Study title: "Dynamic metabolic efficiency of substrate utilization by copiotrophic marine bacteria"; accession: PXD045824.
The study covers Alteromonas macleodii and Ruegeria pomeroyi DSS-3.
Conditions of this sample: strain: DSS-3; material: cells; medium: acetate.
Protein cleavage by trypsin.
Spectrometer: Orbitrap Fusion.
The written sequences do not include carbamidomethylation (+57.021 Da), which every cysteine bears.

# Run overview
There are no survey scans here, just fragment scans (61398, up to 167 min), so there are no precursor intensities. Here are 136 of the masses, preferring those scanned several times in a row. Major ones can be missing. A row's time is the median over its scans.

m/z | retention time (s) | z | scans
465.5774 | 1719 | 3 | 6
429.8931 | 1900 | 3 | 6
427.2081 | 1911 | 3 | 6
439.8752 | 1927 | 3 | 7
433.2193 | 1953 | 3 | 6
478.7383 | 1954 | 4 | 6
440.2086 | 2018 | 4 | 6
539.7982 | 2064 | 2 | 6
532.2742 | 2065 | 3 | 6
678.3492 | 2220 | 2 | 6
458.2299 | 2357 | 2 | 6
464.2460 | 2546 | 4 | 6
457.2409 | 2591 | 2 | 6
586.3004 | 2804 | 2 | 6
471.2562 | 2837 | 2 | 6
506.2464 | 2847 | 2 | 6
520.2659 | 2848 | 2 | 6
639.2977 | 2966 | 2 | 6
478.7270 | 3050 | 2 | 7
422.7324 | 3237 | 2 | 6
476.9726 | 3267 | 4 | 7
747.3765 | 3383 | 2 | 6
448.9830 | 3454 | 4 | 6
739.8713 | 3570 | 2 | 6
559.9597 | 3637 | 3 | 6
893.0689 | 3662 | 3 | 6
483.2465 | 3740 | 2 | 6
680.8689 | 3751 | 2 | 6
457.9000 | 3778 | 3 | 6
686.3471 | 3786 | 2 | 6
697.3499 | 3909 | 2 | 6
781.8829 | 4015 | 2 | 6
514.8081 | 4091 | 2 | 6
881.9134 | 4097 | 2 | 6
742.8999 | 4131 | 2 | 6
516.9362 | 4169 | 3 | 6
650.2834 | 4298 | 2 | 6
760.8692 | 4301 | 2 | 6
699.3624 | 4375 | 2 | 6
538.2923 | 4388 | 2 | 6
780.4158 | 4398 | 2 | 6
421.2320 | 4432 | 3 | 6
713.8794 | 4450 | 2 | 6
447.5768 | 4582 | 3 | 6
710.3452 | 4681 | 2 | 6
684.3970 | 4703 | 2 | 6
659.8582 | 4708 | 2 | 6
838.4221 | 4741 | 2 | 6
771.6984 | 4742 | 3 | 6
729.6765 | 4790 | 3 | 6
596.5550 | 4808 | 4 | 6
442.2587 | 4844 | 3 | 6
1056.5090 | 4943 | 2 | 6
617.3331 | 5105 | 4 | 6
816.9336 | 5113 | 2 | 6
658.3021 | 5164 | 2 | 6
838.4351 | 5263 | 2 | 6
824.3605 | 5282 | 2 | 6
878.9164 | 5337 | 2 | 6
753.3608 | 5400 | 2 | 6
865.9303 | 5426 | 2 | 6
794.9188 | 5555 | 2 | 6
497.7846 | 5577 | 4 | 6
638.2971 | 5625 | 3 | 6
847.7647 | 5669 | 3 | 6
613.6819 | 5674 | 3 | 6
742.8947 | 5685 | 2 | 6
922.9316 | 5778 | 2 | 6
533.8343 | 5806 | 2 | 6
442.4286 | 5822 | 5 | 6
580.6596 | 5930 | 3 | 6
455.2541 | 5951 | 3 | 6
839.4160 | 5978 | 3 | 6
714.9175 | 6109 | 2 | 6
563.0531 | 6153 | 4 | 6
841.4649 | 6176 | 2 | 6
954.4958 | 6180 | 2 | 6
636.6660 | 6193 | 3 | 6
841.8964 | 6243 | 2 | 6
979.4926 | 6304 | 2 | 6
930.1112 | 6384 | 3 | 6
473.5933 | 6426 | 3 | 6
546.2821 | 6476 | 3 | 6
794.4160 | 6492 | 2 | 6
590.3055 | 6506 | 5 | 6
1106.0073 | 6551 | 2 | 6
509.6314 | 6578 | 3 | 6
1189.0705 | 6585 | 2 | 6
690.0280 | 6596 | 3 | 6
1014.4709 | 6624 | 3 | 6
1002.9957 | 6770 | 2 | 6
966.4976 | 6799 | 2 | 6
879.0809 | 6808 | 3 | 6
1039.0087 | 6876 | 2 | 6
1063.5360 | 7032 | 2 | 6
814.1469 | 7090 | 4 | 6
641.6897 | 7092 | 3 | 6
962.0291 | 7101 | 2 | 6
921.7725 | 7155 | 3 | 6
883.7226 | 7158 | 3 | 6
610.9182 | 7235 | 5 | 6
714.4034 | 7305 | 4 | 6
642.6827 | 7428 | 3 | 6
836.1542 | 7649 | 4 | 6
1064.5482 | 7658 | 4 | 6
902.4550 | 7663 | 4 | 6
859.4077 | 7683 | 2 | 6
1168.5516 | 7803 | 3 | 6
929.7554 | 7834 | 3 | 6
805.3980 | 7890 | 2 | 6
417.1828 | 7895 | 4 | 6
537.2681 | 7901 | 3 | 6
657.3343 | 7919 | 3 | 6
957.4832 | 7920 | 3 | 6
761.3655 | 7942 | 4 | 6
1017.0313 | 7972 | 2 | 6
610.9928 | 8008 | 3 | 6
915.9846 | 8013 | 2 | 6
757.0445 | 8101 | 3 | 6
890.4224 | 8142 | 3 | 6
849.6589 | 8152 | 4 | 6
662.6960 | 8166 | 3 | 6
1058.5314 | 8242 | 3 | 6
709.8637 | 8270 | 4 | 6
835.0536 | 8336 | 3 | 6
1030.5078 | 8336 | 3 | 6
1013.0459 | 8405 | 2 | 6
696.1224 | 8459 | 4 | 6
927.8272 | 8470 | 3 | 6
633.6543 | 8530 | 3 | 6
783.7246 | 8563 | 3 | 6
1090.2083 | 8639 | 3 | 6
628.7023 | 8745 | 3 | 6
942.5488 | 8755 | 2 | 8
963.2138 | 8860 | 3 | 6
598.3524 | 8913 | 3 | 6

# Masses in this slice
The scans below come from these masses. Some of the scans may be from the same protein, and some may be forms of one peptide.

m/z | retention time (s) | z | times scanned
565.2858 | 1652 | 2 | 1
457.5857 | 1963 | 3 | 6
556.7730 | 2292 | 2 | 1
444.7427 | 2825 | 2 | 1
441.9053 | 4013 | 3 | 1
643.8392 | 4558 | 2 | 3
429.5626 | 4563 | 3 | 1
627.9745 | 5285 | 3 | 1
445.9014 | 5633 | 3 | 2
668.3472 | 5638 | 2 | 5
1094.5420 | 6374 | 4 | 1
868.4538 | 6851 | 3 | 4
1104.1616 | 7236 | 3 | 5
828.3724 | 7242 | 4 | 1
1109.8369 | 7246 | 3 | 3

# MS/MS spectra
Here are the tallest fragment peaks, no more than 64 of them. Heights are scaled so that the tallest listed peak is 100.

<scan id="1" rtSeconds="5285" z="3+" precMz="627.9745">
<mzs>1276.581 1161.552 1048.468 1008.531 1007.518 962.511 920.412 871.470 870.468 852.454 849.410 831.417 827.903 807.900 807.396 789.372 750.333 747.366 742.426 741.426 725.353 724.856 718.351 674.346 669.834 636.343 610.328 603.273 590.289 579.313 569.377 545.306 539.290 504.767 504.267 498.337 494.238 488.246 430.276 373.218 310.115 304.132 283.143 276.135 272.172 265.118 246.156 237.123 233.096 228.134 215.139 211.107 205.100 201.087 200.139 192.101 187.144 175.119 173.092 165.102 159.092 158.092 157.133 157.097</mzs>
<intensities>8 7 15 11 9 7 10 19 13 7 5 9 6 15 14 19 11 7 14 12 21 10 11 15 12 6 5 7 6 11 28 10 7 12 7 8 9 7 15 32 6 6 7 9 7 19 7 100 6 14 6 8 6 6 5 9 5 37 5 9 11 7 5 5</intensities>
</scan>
Top hit: VQALGHDLGAMDEDALAR - confident, 99%
Source protein: ABC transporter, ATP-binding protein (SPO0434, Q5LWA8)
Peak labels: {"158.092": "y1-NH3", "175.119": "y1", "200.139": "a2", "211.107": "b2-NH3", "228.134": "b2", "246.156": "y2", "310.115": "int GHD", "430.276": "y4", "545.306": "y5", "674.346": "y6", "789.372": "y7", "920.412": "y8", "962.511": "b10", "1048.468": "y10", "1161.552": "y11", "1276.581": "y12"}

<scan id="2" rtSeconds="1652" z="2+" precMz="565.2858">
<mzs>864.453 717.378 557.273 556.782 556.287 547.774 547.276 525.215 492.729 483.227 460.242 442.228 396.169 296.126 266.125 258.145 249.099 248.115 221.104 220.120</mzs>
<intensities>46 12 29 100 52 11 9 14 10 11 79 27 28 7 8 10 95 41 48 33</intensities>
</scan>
Top hit: QHFEKPSEK - fairly confident, 90%
Source protein: Small ribosomal subunit protein bS21 (rpsU, Q5LX29)
Peak labels: {"248.115": "b2-H2O", "249.099": "b2-NH3", "258.145": "y2-H2O", "266.125": "b2", "396.169": "b3-NH3", "442.228": "y4-H2O", "460.242": "y4", "483.227": "b8-H2O 2+", "525.215": "b4-NH3", "556.287": "precursor-H2O 2+", "556.782": "precursor-NH3 2+", "717.378": "y6", "864.453": "y7"}

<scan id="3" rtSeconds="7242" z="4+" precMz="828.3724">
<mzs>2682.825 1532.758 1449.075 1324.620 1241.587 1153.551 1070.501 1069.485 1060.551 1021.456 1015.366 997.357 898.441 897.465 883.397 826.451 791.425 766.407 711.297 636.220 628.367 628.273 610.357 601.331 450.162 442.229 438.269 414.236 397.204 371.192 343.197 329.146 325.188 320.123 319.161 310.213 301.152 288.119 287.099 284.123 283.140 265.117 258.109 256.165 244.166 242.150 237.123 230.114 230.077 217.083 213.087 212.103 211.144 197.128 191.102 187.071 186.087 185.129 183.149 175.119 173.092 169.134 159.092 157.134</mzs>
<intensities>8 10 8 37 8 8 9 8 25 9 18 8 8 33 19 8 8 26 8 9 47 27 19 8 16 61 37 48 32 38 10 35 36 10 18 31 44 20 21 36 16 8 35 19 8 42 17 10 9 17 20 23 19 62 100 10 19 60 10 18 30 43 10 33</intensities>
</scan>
Top hit: LAADAPLNMGDTATYYGGGDEGYTDYPVLQTA - fairly confident, 90%
Source protein: NADH-dependent flavin oxidoreductase, Oye family (SPO2615, Q5LQ81)
Peak labels: {"157.134": "a2", "169.134": "int PV-CO", "173.092": "y2-H2O", "183.149": "int PL-CO", "185.129": "b2", "187.071": "int AD", "191.102": "y2", "197.128": "int PV", "211.144": "int PL", "212.103": "int QT-H2O", "217.083": "int DT", "230.077": "int GGD", "230.114": "int QT", "237.123": "int TY-CO", "242.150": "int LQ", "256.165": "b3", "258.109": "int AAD", "265.117": "int TY", "284.123": "int DAP", "287.099": "int GGGD", "288.119": "int DTA", "301.152": "y3-H2O", "310.213": "int PVL", "319.161": "y3", "325.188": "int PLN", "329.146": "int AADA", "343.197": "a4", "371.192": "b4", "414.236": "y4-H2O", "438.269": "int PVLQ", "442.229": "b5", "610.357": "y6-H2O", "628.273": "int PLNMGD", "628.367": "y6", "766.407": "b8", "791.425": "y7", "1069.485": "b11", "1153.551": "y10-NH3", "1241.587": "b13", "1324.620": "b14-H2O"}

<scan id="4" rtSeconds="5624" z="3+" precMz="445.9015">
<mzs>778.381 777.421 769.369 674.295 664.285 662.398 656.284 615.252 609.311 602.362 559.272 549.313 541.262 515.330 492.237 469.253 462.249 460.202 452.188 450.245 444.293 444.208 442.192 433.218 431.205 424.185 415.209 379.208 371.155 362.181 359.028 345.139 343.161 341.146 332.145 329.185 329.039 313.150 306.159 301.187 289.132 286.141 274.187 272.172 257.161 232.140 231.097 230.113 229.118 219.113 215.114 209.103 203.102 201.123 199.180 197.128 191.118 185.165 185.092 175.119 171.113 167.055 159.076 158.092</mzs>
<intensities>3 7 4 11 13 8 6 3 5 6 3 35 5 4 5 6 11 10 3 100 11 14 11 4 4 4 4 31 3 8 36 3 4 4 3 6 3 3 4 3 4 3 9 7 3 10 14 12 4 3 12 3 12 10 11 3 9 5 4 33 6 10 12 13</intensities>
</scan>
Top hit: TETGAVDLVAFGR - confident, 99%
Source protein: NADH-dependent flavin oxidoreductase, Oye family (SPO2615, Q5LQ81)
Peak labels: {"158.092": "y1-NH3", "159.076": "int TG", "171.113": "int AV", "175.119": "y1", "191.118": "int AF-CO", "201.123": "int DL-CO", "203.102": "a2", "215.114": "y2-NH3", "219.113": "int AF", "229.118": "int DL", "230.113": "int TGA", "231.097": "b2", "232.140": "y2", "286.141": "int AVD", "332.145": "b3", "343.161": "int GAVD", "362.181": "y3-NH3", "371.155": "b4-H2O", "379.208": "y3", "433.218": "y4-NH3", "442.192": "b5-H2O", "450.245": "y4", "460.202": "b5", "541.262": "b6-H2O", "549.313": "y5", "559.272": "b6", "609.311": "y12-NH3 2+", "656.284": "b7-H2O", "662.398": "y6", "674.295": "b7", "769.369": "b8-H2O", "777.421": "y7"}

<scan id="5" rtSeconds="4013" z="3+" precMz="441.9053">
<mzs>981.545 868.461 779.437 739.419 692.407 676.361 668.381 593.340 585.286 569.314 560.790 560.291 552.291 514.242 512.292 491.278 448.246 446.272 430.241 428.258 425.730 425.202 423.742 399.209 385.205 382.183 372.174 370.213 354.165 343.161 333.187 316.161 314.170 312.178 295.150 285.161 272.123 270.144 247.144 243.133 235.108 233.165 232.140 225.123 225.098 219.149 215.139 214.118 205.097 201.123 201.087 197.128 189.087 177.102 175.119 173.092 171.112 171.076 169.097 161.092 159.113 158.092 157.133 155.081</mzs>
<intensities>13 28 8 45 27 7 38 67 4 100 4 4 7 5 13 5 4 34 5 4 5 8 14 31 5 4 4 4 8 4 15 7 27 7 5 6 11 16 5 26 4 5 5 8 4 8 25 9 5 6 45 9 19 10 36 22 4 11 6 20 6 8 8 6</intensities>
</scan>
Top hit: AAAELEAVGLSHR - confident, 99%
Source protein: ABC transporter, ATP-binding protein (SPO0434, Q5LWA8)
Peak labels: {"158.092": "y1-NH3", "171.112": "int AV", "173.092": "int AE-CO", "175.119": "y1", "201.087": "int AE", "201.123": "int LS", "214.118": "b3", "215.139": "int EL-CO", "225.098": "int SH", "225.123": "int EL-H2O", "243.133": "int EL", "272.123": "int AAE", "285.161": "y5 2+", "295.150": "y2-NH3", "312.178": "y2", "314.170": "int AEL", "343.161": "b4", "354.165": "int ELE-H2O", "370.213": "y7 2+", "372.174": "int ELE", "382.183": "y3-NH3", "385.205": "int AAEL", "399.209": "y3", "425.730": "y8-H2O 2+", "491.278": "y9 2+", "512.292": "y4", "552.291": "y5-NH3", "569.314": "y5", "585.286": "b6", "668.381": "y6", "739.419": "y7", "868.461": "y8", "981.545": "y9"}
Another precursor seems to contribute: TSVFLTGR, charge 2, m/z 440.75; its peaks: b2 189.087, y2 232.140, y3 333.187, y4 446.272, y5 593.340, y6 692.407, y7 779.437

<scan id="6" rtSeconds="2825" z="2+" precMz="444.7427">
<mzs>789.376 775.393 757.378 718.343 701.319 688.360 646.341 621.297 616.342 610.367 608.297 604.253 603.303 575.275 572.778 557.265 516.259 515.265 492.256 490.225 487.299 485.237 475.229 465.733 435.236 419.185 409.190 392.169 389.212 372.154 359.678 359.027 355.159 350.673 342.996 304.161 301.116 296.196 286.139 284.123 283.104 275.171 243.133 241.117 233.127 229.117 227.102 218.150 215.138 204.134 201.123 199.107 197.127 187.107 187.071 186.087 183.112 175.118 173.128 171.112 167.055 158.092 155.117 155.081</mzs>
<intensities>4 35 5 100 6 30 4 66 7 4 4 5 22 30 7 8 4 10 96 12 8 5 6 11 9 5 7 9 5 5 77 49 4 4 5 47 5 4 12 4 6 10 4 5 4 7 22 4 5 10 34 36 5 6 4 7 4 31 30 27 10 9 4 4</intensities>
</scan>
Top hit: LSLEGNAGK - confident, 99%
Source protein: ABC transporter, ATP-binding protein (SPO0434, Q5LWA8)
Peak labels: {"173.128": "a2", "183.112": "b2-H2O", "187.107": "y2-NH3", "201.123": "b2", "204.134": "y2", "275.171": "y3", "283.104": "int EGN-H2O", "296.196": "b3-H2O", "301.116": "int EGN", "389.212": "y4", "557.265": "y6-H2O", "575.275": "y6", "688.360": "y7", "757.378": "y8-H2O", "775.393": "y8"}

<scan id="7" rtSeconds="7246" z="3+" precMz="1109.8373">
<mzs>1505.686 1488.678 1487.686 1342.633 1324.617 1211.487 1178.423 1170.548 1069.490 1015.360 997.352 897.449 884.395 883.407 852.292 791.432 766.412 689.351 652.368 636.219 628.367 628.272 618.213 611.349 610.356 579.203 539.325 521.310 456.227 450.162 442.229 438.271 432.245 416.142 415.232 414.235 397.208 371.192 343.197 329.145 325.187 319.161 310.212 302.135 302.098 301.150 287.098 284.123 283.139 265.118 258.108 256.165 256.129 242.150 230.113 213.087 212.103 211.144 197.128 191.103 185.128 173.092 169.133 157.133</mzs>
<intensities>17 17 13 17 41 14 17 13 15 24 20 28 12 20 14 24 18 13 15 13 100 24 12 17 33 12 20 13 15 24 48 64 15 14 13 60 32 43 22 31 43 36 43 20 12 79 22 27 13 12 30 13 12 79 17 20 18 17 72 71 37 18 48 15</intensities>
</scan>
Top hit: LAADAPLNM[Oxidation]GDTATYYGGGDEGYTDYPVLQTA isolated at M+1 - tentative, 60%; alternatively LAADAPLNMGDTATYYGGGDEGYTDYP[Oxidation]VLQTA isolated at M+1 - doubtful, 30%
Source protein: NADH-dependent flavin oxidoreductase, Oye family (SPO2615, Q5LQ81)
Peak labels (first sequence): {"157.133": "a2", "173.092": "y2-H2O", "185.128": "b2", "191.103": "y2", "256.165": "b3", "258.108": "int AAD", "284.123": "int DAP", "287.098": "int GGGD", "301.150": "y3-H2O", "302.098": "int GDE", "302.135": "y3-NH3", "310.212": "int PVL", "319.161": "y3", "325.187": "int PLN", "329.145": "int AADA", "343.197": "a4", "371.192": "b4", "397.208": "int DAPL", "414.235": "y4-H2O", "432.245": "y4", "438.271": "int PVLQ", "442.229": "b5", "610.356": "y6-H2O", "628.367": "y6", "652.368": "b7", "766.412": "b8", "791.432": "y7"}

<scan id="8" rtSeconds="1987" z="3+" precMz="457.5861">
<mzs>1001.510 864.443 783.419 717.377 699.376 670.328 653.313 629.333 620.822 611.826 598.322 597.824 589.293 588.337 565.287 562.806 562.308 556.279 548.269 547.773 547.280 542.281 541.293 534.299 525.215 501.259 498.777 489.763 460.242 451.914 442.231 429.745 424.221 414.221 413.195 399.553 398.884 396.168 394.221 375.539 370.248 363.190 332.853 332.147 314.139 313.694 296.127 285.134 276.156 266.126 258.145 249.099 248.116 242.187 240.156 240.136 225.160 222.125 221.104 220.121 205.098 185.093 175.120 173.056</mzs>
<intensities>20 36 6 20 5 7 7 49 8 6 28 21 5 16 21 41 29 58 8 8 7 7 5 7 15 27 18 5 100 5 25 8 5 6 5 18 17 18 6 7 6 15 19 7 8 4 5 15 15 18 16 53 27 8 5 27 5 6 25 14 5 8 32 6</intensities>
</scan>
Against scan 2, this peptide measures about 241.18 Da heavier. Shared peaks include scan 2's y4, y6 and y7.
Top hit: LKQHFEKPSEK - confident, 99%
Source protein: Small ribosomal subunit protein bS21 (rpsU, Q5LX29)
Peak labels: {"185.093": "int PS", "225.160": "b2-NH3", "242.187": "b2", "258.145": "y2-H2O", "266.126": "int QH", "276.156": "y2", "285.134": "int HF", "363.190": "y3", "370.248": "b3", "394.221": "int KQH", "413.195": "int QHF", "424.221": "y7-NH3 2+", "442.231": "y4-H2O", "451.914": "precursor-NH3 3+", "460.242": "y4", "501.259": "y8 2+", "541.293": "int KQHF", "556.279": "y9-H2O 2+", "565.287": "y9 2+", "588.337": "y5", "620.822": "y10-NH3 2+", "629.333": "y10 2+", "699.376": "y6-H2O", "717.377": "y6", "783.419": "b6", "864.443": "y7", "1001.510": "y8"}

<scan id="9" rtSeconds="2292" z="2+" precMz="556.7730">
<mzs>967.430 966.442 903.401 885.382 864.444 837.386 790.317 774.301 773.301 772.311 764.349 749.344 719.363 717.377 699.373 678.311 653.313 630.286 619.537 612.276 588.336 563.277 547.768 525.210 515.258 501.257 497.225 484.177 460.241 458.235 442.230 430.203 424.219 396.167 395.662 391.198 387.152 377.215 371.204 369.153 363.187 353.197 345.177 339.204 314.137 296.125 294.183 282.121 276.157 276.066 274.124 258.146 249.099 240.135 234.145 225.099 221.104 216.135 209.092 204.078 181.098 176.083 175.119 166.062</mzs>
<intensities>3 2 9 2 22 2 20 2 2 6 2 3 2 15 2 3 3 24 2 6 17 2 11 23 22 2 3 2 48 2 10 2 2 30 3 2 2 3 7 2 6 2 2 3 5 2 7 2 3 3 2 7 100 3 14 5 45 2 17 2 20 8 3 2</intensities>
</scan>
Against scan 2, the neutral mass is about 17.03 Da lighter. Recurring here: that scan's y4, y6 and y7. Shifted by that mass: that scan's b2 to 249.099.
Top hit: [Gln->pyro-Glu]-QHFEKPSEK - confident, 99%
Source protein: Small ribosomal subunit protein bS21 (rpsU, Q5LX29)
Peak labels: {"221.104": "a2", "249.099": "b2", "258.146": "y2-H2O", "276.157": "y2", "296.125": "int PSE-H2O", "314.137": "int PSE", "345.177": "y3-H2O", "363.187": "y3", "396.167": "b3", "424.219": "y7-NH3 2+", "442.230": "y4-H2O", "460.241": "y4", "501.257": "y8 2+", "525.210": "b4", "547.768": "precursor-H2O 2+", "588.336": "y5", "653.313": "b5", "699.373": "y6-H2O", "717.377": "y6", "837.386": "b7", "864.444": "y7", "966.442": "b8"}

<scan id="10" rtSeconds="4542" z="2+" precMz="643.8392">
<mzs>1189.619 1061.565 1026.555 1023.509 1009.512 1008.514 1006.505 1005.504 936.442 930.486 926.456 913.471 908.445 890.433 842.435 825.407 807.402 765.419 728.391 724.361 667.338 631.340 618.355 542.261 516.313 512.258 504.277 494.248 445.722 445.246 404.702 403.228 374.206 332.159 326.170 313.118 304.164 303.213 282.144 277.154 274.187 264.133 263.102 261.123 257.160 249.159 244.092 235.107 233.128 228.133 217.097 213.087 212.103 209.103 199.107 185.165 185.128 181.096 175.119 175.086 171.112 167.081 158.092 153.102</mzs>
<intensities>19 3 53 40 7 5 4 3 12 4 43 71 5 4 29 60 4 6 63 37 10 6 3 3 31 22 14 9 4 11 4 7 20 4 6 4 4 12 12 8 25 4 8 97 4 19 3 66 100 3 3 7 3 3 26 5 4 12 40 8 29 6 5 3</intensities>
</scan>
Top hit: PYIANPDLVER - confident, 99%
Source protein: NADH-dependent flavin oxidoreductase, Oye family (SPO2615, Q5LQ81)
Peak labels: {"158.092": "y1-NH3", "175.119": "y1", "185.128": "int IA", "212.103": "int NP", "213.087": "int PD", "233.128": "a2", "249.159": "int YI-CO", "261.123": "b2", "277.154": "int YI", "304.164": "y2", "326.170": "int PDL", "374.206": "b3", "403.228": "y3", "445.246": "b4", "516.313": "y4", "542.261": "b5-NH3", "631.340": "y5", "728.391": "y6", "825.407": "y7-NH3", "842.435": "y7", "913.471": "y8", "1026.555": "y9", "1189.619": "y10"}

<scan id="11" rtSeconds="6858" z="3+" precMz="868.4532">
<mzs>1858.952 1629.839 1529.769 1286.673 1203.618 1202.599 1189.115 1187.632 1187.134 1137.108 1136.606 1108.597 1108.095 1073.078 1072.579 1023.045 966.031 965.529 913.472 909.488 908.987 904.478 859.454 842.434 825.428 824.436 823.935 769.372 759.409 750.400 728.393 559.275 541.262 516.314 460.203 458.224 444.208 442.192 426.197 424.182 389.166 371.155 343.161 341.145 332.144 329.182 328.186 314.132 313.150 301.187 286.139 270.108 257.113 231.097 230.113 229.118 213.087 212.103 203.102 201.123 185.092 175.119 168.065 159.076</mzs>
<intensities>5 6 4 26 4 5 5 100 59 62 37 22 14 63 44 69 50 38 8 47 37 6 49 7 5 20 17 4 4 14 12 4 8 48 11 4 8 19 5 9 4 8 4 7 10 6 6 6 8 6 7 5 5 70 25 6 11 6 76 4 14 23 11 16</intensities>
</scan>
Relative to scan 4, this peptide measures about 1267.66 Da heavier. Shared peaks include that scan's b2, b3, b5, b6 and y1.
Top hit: TETGAVDLVAFGRPYIANPDLVER - confident, 99%
Source protein: NADH-dependent flavin oxidoreductase, Oye family (SPO2615, Q5LQ81)
Peak labels: {"159.076": "int TG", "175.119": "y1", "201.123": "int DL-CO", "203.102": "a2", "212.103": "int NP", "213.087": "b2-H2O", "229.118": "int DL", "230.113": "int TGA", "231.097": "b2", "286.139": "int AVD", "314.132": "b3-H2O", "328.186": "int VDL", "329.182": "int TGAV", "332.144": "b3", "343.161": "int GAVD", "371.155": "b4-H2O", "389.166": "b4", "442.192": "b5-H2O", "460.203": "b5", "516.314": "y4", "541.262": "b6-H2O", "559.275": "b6", "728.393": "y6", "750.400": "y13 2+", "769.372": "b8-H2O", "823.935": "y14 2+", "824.436": "y14 2+ M+1", "842.434": "y7", "859.454": "y15 2+", "908.987": "y16 2+", "909.488": "y16 2+ M+1", "913.472": "y8", "965.529": "y17 2+", "966.031": "y17 2+ M+1", "1023.045": "y18 2+", "1072.579": "y19 2+", "1073.078": "y19 2+ M+1", "1108.095": "y20 2+", "1108.597": "y20 2+ M+1", "1136.606": "y21 2+", "1137.108": "y21 2+ M+1", "1187.134": "y22 2+", "1187.632": "y22 2+ M+1", "1286.673": "y11", "1629.839": "y14-NH3"}

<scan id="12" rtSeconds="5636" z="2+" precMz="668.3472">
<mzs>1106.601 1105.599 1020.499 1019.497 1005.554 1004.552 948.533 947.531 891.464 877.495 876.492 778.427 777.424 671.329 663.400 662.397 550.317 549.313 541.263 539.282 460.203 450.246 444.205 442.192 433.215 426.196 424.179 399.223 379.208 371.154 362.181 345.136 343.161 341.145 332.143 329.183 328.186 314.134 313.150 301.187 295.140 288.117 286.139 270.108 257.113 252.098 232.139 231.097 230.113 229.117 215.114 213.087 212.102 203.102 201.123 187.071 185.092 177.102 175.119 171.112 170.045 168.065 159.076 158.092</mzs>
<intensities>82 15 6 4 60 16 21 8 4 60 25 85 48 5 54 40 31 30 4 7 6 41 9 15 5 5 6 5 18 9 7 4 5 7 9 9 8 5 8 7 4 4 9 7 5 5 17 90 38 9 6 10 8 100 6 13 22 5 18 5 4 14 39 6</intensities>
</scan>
Same neutral mass as scan 4, at another charge and at about the same time. Recurring here: scan 4's b5, y1, y2, y3, y4, y5, y6 and y7.
Top hit: TETGAVDLVAFGR - confident, 99%
Source protein: NADH-dependent flavin oxidoreductase, Oye family (SPO2615, Q5LQ81)
Peak labels: {"158.092": "y1-NH3", "159.076": "int TG", "171.112": "int AV", "175.119": "y1", "201.123": "int DL-CO", "203.102": "a2", "212.102": "int TGA-H2O", "213.087": "b2-H2O", "215.114": "y2-NH3", "229.117": "int DL", "230.113": "int TGA", "231.097": "b2", "232.139": "y2", "270.108": "int ETG-H2O", "286.139": "int AVD", "288.117": "int ETG", "314.134": "b3-H2O", "328.186": "int VDL", "329.183": "int TGAV", "332.143": "b3", "343.161": "int GAVD", "362.181": "y3-NH3", "371.154": "b4-H2O", "379.208": "y3", "399.223": "int AVDL", "433.215": "y4-NH3", "442.192": "b5-H2O", "450.246": "y4", "460.203": "b5", "541.263": "b6-H2O", "549.313": "y5", "662.397": "y6", "777.424": "y7", "876.492": "y8", "947.531": "y9", "1004.552": "y10", "1105.599": "y11"}

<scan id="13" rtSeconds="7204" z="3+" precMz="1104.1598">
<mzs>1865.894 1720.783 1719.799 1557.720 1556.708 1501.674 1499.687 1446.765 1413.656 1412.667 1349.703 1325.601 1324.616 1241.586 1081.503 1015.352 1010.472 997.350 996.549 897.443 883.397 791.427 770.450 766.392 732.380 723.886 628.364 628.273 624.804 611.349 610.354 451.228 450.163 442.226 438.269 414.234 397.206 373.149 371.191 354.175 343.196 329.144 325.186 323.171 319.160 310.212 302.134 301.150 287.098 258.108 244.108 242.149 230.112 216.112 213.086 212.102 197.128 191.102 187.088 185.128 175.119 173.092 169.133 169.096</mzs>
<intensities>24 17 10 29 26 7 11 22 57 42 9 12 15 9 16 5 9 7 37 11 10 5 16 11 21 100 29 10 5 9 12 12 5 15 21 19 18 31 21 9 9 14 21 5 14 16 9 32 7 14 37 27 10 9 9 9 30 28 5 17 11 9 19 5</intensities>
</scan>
The same neutral mass as scan 3, at another charge. Shared peaks include that scan's b2, b4, b5, b13, y2, y3, y6 and y7.
Top hit: LAADAPLNMGDTATYYGGGDEGYTDYPVLQTA - fairly confident, 90%
Source protein: NADH-dependent flavin oxidoreductase, Oye family (SPO2615, Q5LQ81)
Peak labels: {"173.092": "y2-H2O", "185.128": "b2", "191.102": "y2", "258.108": "int AAD", "287.098": "int GGGD", "301.150": "y3-H2O", "302.134": "y3-NH3", "310.212": "int PVL", "319.160": "y3", "325.186": "int PLN", "329.144": "int AADA", "343.196": "a4", "371.191": "b4", "397.206": "int DAPL", "414.234": "y4-H2O", "438.269": "int PVLQ", "442.226": "b5", "610.354": "y6-H2O", "628.273": "int PLNMGD", "628.364": "y6", "791.427": "y7", "897.443": "b9", "1241.586": "b13", "1324.616": "b14-H2O", "1325.601": "b14-NH3"}
Another precursor seems to contribute: GWELYGSPAYAYDAANGIMR, charge 2, m/z 1103.00; its peaks: y1 175.119, b2 244.108, b3 373.149, y7 732.380, y9 1010.472, y10 1081.503, y13 1412.667, y14 1499.687, y15 1556.708

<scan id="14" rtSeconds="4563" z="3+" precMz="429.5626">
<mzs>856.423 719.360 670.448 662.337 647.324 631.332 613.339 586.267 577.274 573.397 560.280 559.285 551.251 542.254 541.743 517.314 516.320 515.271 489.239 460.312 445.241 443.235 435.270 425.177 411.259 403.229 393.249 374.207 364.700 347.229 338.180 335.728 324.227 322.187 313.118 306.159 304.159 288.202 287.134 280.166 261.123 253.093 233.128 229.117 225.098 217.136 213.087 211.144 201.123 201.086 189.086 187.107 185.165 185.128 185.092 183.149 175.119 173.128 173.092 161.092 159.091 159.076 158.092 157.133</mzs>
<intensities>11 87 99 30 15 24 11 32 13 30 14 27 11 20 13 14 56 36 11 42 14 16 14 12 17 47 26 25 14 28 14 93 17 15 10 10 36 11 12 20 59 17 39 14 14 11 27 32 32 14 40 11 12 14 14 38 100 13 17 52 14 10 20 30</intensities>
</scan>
The same neutral mass as scan 10, at another charge and at about the same time. The peaks in common include that scan's b2, b3, b4, y1, y2 and y3.
Top hit: PYIANPDLVER - confident, 99%
Source protein: NADH-dependent flavin oxidoreductase, Oye family (SPO2615, Q5LQ81)
Peak labels: {"158.092": "y1-NH3", "175.119": "y1", "233.128": "a2", "261.123": "b2", "287.134": "y2-NH3", "304.159": "y2", "364.700": "y6 2+", "374.207": "b3", "403.229": "y3", "445.241": "b4", "542.254": "b5-NH3", "559.285": "b5"}

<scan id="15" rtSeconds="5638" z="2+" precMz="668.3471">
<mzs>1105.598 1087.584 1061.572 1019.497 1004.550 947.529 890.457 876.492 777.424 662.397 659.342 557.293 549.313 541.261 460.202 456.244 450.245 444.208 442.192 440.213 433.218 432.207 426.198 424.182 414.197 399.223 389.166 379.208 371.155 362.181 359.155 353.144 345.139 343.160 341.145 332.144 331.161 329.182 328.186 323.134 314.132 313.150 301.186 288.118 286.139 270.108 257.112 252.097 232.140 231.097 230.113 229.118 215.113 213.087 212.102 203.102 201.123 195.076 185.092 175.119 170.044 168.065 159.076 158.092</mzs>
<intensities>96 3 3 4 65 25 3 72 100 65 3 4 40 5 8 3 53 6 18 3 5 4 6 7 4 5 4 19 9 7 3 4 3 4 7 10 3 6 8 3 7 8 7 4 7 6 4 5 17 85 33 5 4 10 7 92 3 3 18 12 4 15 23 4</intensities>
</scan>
Same precursor as scan 12 and at about the same time. Shared peaks include that scan's y4, y5, y6, y7, y8, y9, y10 and y11.
Top hit: TETGAVDLVAFGR - confident, 99%
Source protein: NADH-dependent flavin oxidoreductase, Oye family (SPO2615, Q5LQ81)
Peak labels: {"158.092": "y1-NH3", "159.076": "int TG", "175.119": "y1", "201.123": "int DL-CO", "203.102": "a2", "212.102": "int TGA-H2O", "213.087": "b2-H2O", "215.113": "y2-NH3", "229.118": "int DL", "230.113": "int TGA", "231.097": "b2", "232.140": "y2", "270.108": "int ETG-H2O", "286.139": "int AVD", "288.118": "int ETG", "314.132": "b3-H2O", "328.186": "int VDL", "329.182": "int TGAV", "332.144": "b3", "343.160": "int GAVD", "359.155": "int ETGA", "362.181": "y3-NH3", "371.155": "b4-H2O", "379.208": "y3", "389.166": "b4", "399.223": "int AVDL", "432.207": "a5", "433.218": "y4-NH3", "442.192": "b5-H2O", "450.245": "y4", "460.202": "b5", "541.261": "b6-H2O", "549.313": "y5", "659.342": "precursor-H2O 2+", "662.397": "y6", "777.424": "y7", "876.492": "y8", "947.529": "y9", "1004.550": "y10", "1087.584": "y11-H2O", "1105.598": "y11"}

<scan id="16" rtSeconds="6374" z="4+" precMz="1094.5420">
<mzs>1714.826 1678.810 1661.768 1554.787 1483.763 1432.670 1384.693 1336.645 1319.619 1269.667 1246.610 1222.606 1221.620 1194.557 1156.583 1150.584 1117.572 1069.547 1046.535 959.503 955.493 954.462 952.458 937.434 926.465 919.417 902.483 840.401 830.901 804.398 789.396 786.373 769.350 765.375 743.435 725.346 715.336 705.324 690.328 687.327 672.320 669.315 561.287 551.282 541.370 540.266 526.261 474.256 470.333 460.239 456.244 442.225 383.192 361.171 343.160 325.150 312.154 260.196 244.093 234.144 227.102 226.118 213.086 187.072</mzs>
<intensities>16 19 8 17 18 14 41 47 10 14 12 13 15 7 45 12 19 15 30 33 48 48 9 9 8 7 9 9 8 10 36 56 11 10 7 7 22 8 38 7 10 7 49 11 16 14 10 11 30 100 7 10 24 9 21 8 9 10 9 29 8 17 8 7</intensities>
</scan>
Top hit: not identified
Some peaks fit a peptide that may have been co-isolated: SSSVLCAVDISNPDSDAPILK, charge 2, m/z 1094.54; its peaks: y2 260.196, b4 361.171, y4 470.333, b5 474.256, y5 541.370, b7 705.324, b9 919.417, y10 1069.547, y11 1156.583, y12 1269.667, y13 1384.693, y14 1483.763, y16 1714.826

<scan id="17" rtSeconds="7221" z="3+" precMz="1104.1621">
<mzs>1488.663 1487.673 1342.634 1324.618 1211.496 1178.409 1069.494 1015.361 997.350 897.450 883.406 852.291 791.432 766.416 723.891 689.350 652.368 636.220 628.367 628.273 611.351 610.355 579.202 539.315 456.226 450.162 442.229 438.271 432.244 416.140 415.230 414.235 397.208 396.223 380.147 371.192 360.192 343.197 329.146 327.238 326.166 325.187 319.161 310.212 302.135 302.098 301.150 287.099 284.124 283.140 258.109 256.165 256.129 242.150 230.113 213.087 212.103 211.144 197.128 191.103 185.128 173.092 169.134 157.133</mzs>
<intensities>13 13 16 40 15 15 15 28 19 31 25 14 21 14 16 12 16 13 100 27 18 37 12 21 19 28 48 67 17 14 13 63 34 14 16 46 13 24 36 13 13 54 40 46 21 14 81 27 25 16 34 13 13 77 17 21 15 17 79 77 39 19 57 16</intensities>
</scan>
Same neutral mass as scan 3, in a different charge state and at about the same time. Shared peaks include that scan's b4, b5, b8, b11, y2, y3, y6 and y7.
Top hit: LAADAPLNMGDTATYYGGGDEGYTDYPVLQTA - fairly confident, 90%
Source protein: NADH-dependent flavin oxidoreductase, Oye family (SPO2615, Q5LQ81)
Peak labels: {"157.133": "a2", "169.134": "int PV-CO", "173.092": "y2-H2O", "185.128": "b2", "191.103": "y2", "197.128": "int PV", "211.144": "int PL", "212.103": "int QT-H2O", "230.113": "int QT", "242.150": "int LQ", "256.165": "b3", "258.109": "int AAD", "284.124": "int DAP", "287.099": "int GGGD", "301.150": "y3-H2O", "302.098": "int GDE", "302.135": "y3-NH3", "310.212": "int PVL", "319.161": "y3", "325.187": "int PLN", "329.146": "int AADA", "343.197": "a4", "360.192": "int YPV", "371.192": "b4", "380.147": "int YTD", "396.223": "int APLN", "397.208": "int DAPL", "414.235": "y4-H2O", "432.244": "y4", "438.271": "int PVLQ", "442.229": "b5", "456.226": "int PLNM", "539.315": "int PVLQT", "610.355": "y6-H2O", "628.273": "int PLNMGD", "628.367": "y6", "652.368": "b7", "766.416": "b8", "791.432": "y7", "897.450": "b9", "1069.494": "b11", "1324.618": "b14-H2O", "1342.634": "b14", "1487.673": "b15-H2O", "1488.663": "b15-NH3"}

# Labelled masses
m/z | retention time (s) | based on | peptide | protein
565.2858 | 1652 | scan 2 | QHFEKPSEK | rpsU
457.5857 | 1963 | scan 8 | LKQHFEKPSEK | rpsU
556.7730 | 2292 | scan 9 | [Gln->pyro-Glu]-QHFEKPSEK | rpsU
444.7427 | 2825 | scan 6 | LSLEGNAGK | ABC transporter, ATP-binding protein (Q5LWA8)
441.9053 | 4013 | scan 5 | AAAELEAVGLSHR | ABC transporter, ATP-binding protein (Q5LWA8)
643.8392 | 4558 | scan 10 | PYIANPDLVER | NADH-dependent flavin oxidoreductase, Oye family (Q5LQ81)
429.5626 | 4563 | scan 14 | PYIANPDLVER | NADH-dependent flavin oxidoreductase, Oye family (Q5LQ81)
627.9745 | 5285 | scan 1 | VQALGHDLGAMDEDALAR | ABC transporter, ATP-binding protein (Q5LWA8)
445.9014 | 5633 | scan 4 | TETGAVDLVAFGR | NADH-dependent flavin oxidoreductase, Oye family (Q5LQ81)
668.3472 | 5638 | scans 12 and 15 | TETGAVDLVAFGR | NADH-dependent flavin oxidoreductase, Oye family (Q5LQ81)
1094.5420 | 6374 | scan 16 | unknown | -
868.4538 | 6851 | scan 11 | TETGAVDLVAFGRPYIANPDLVER | NADH-dependent flavin oxidoreductase, Oye family (Q5LQ81)
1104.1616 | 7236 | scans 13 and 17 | LAADAPLNMGDTATYYGGGDEGYTDYPVLQTA | NADH-dependent flavin oxidoreductase, Oye family (Q5LQ81)
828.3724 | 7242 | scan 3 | LAADAPLNMGDTATYYGGGDEGYTDYPVLQTA | NADH-dependent flavin oxidoreductase, Oye family (Q5LQ81)
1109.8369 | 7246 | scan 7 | LAADAPLNM[Oxidation]GDTATYYGGGDEGYTDYPVLQTA isolated at M+1 (site uncertain) | NADH-dependent flavin oxidoreductase, Oye family (Q5LQ81)

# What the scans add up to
- Scans 1, 5 and 6: 3 peptides of ABC transporter, ATP-binding protein (SPO0434, Q5LWA8). These scans cover residues 13-21, 66-83 and 124-136 of its 231 residues.
- Scans 2, 8 and 9: 2 peptides of Small ribosomal subunit protein bS21 (rpsU, Q5LX29). These scans cover residues 32-42 of its 68 residues.
- Scans 3, 4, 7, 10, 11, 12, 13, 14, 15 and 17: 4 peptides of NADH-dependent flavin oxidoreductase, Oye family (SPO2615, Q5LQ81). These scans cover residues 303-358 of its 358 residues.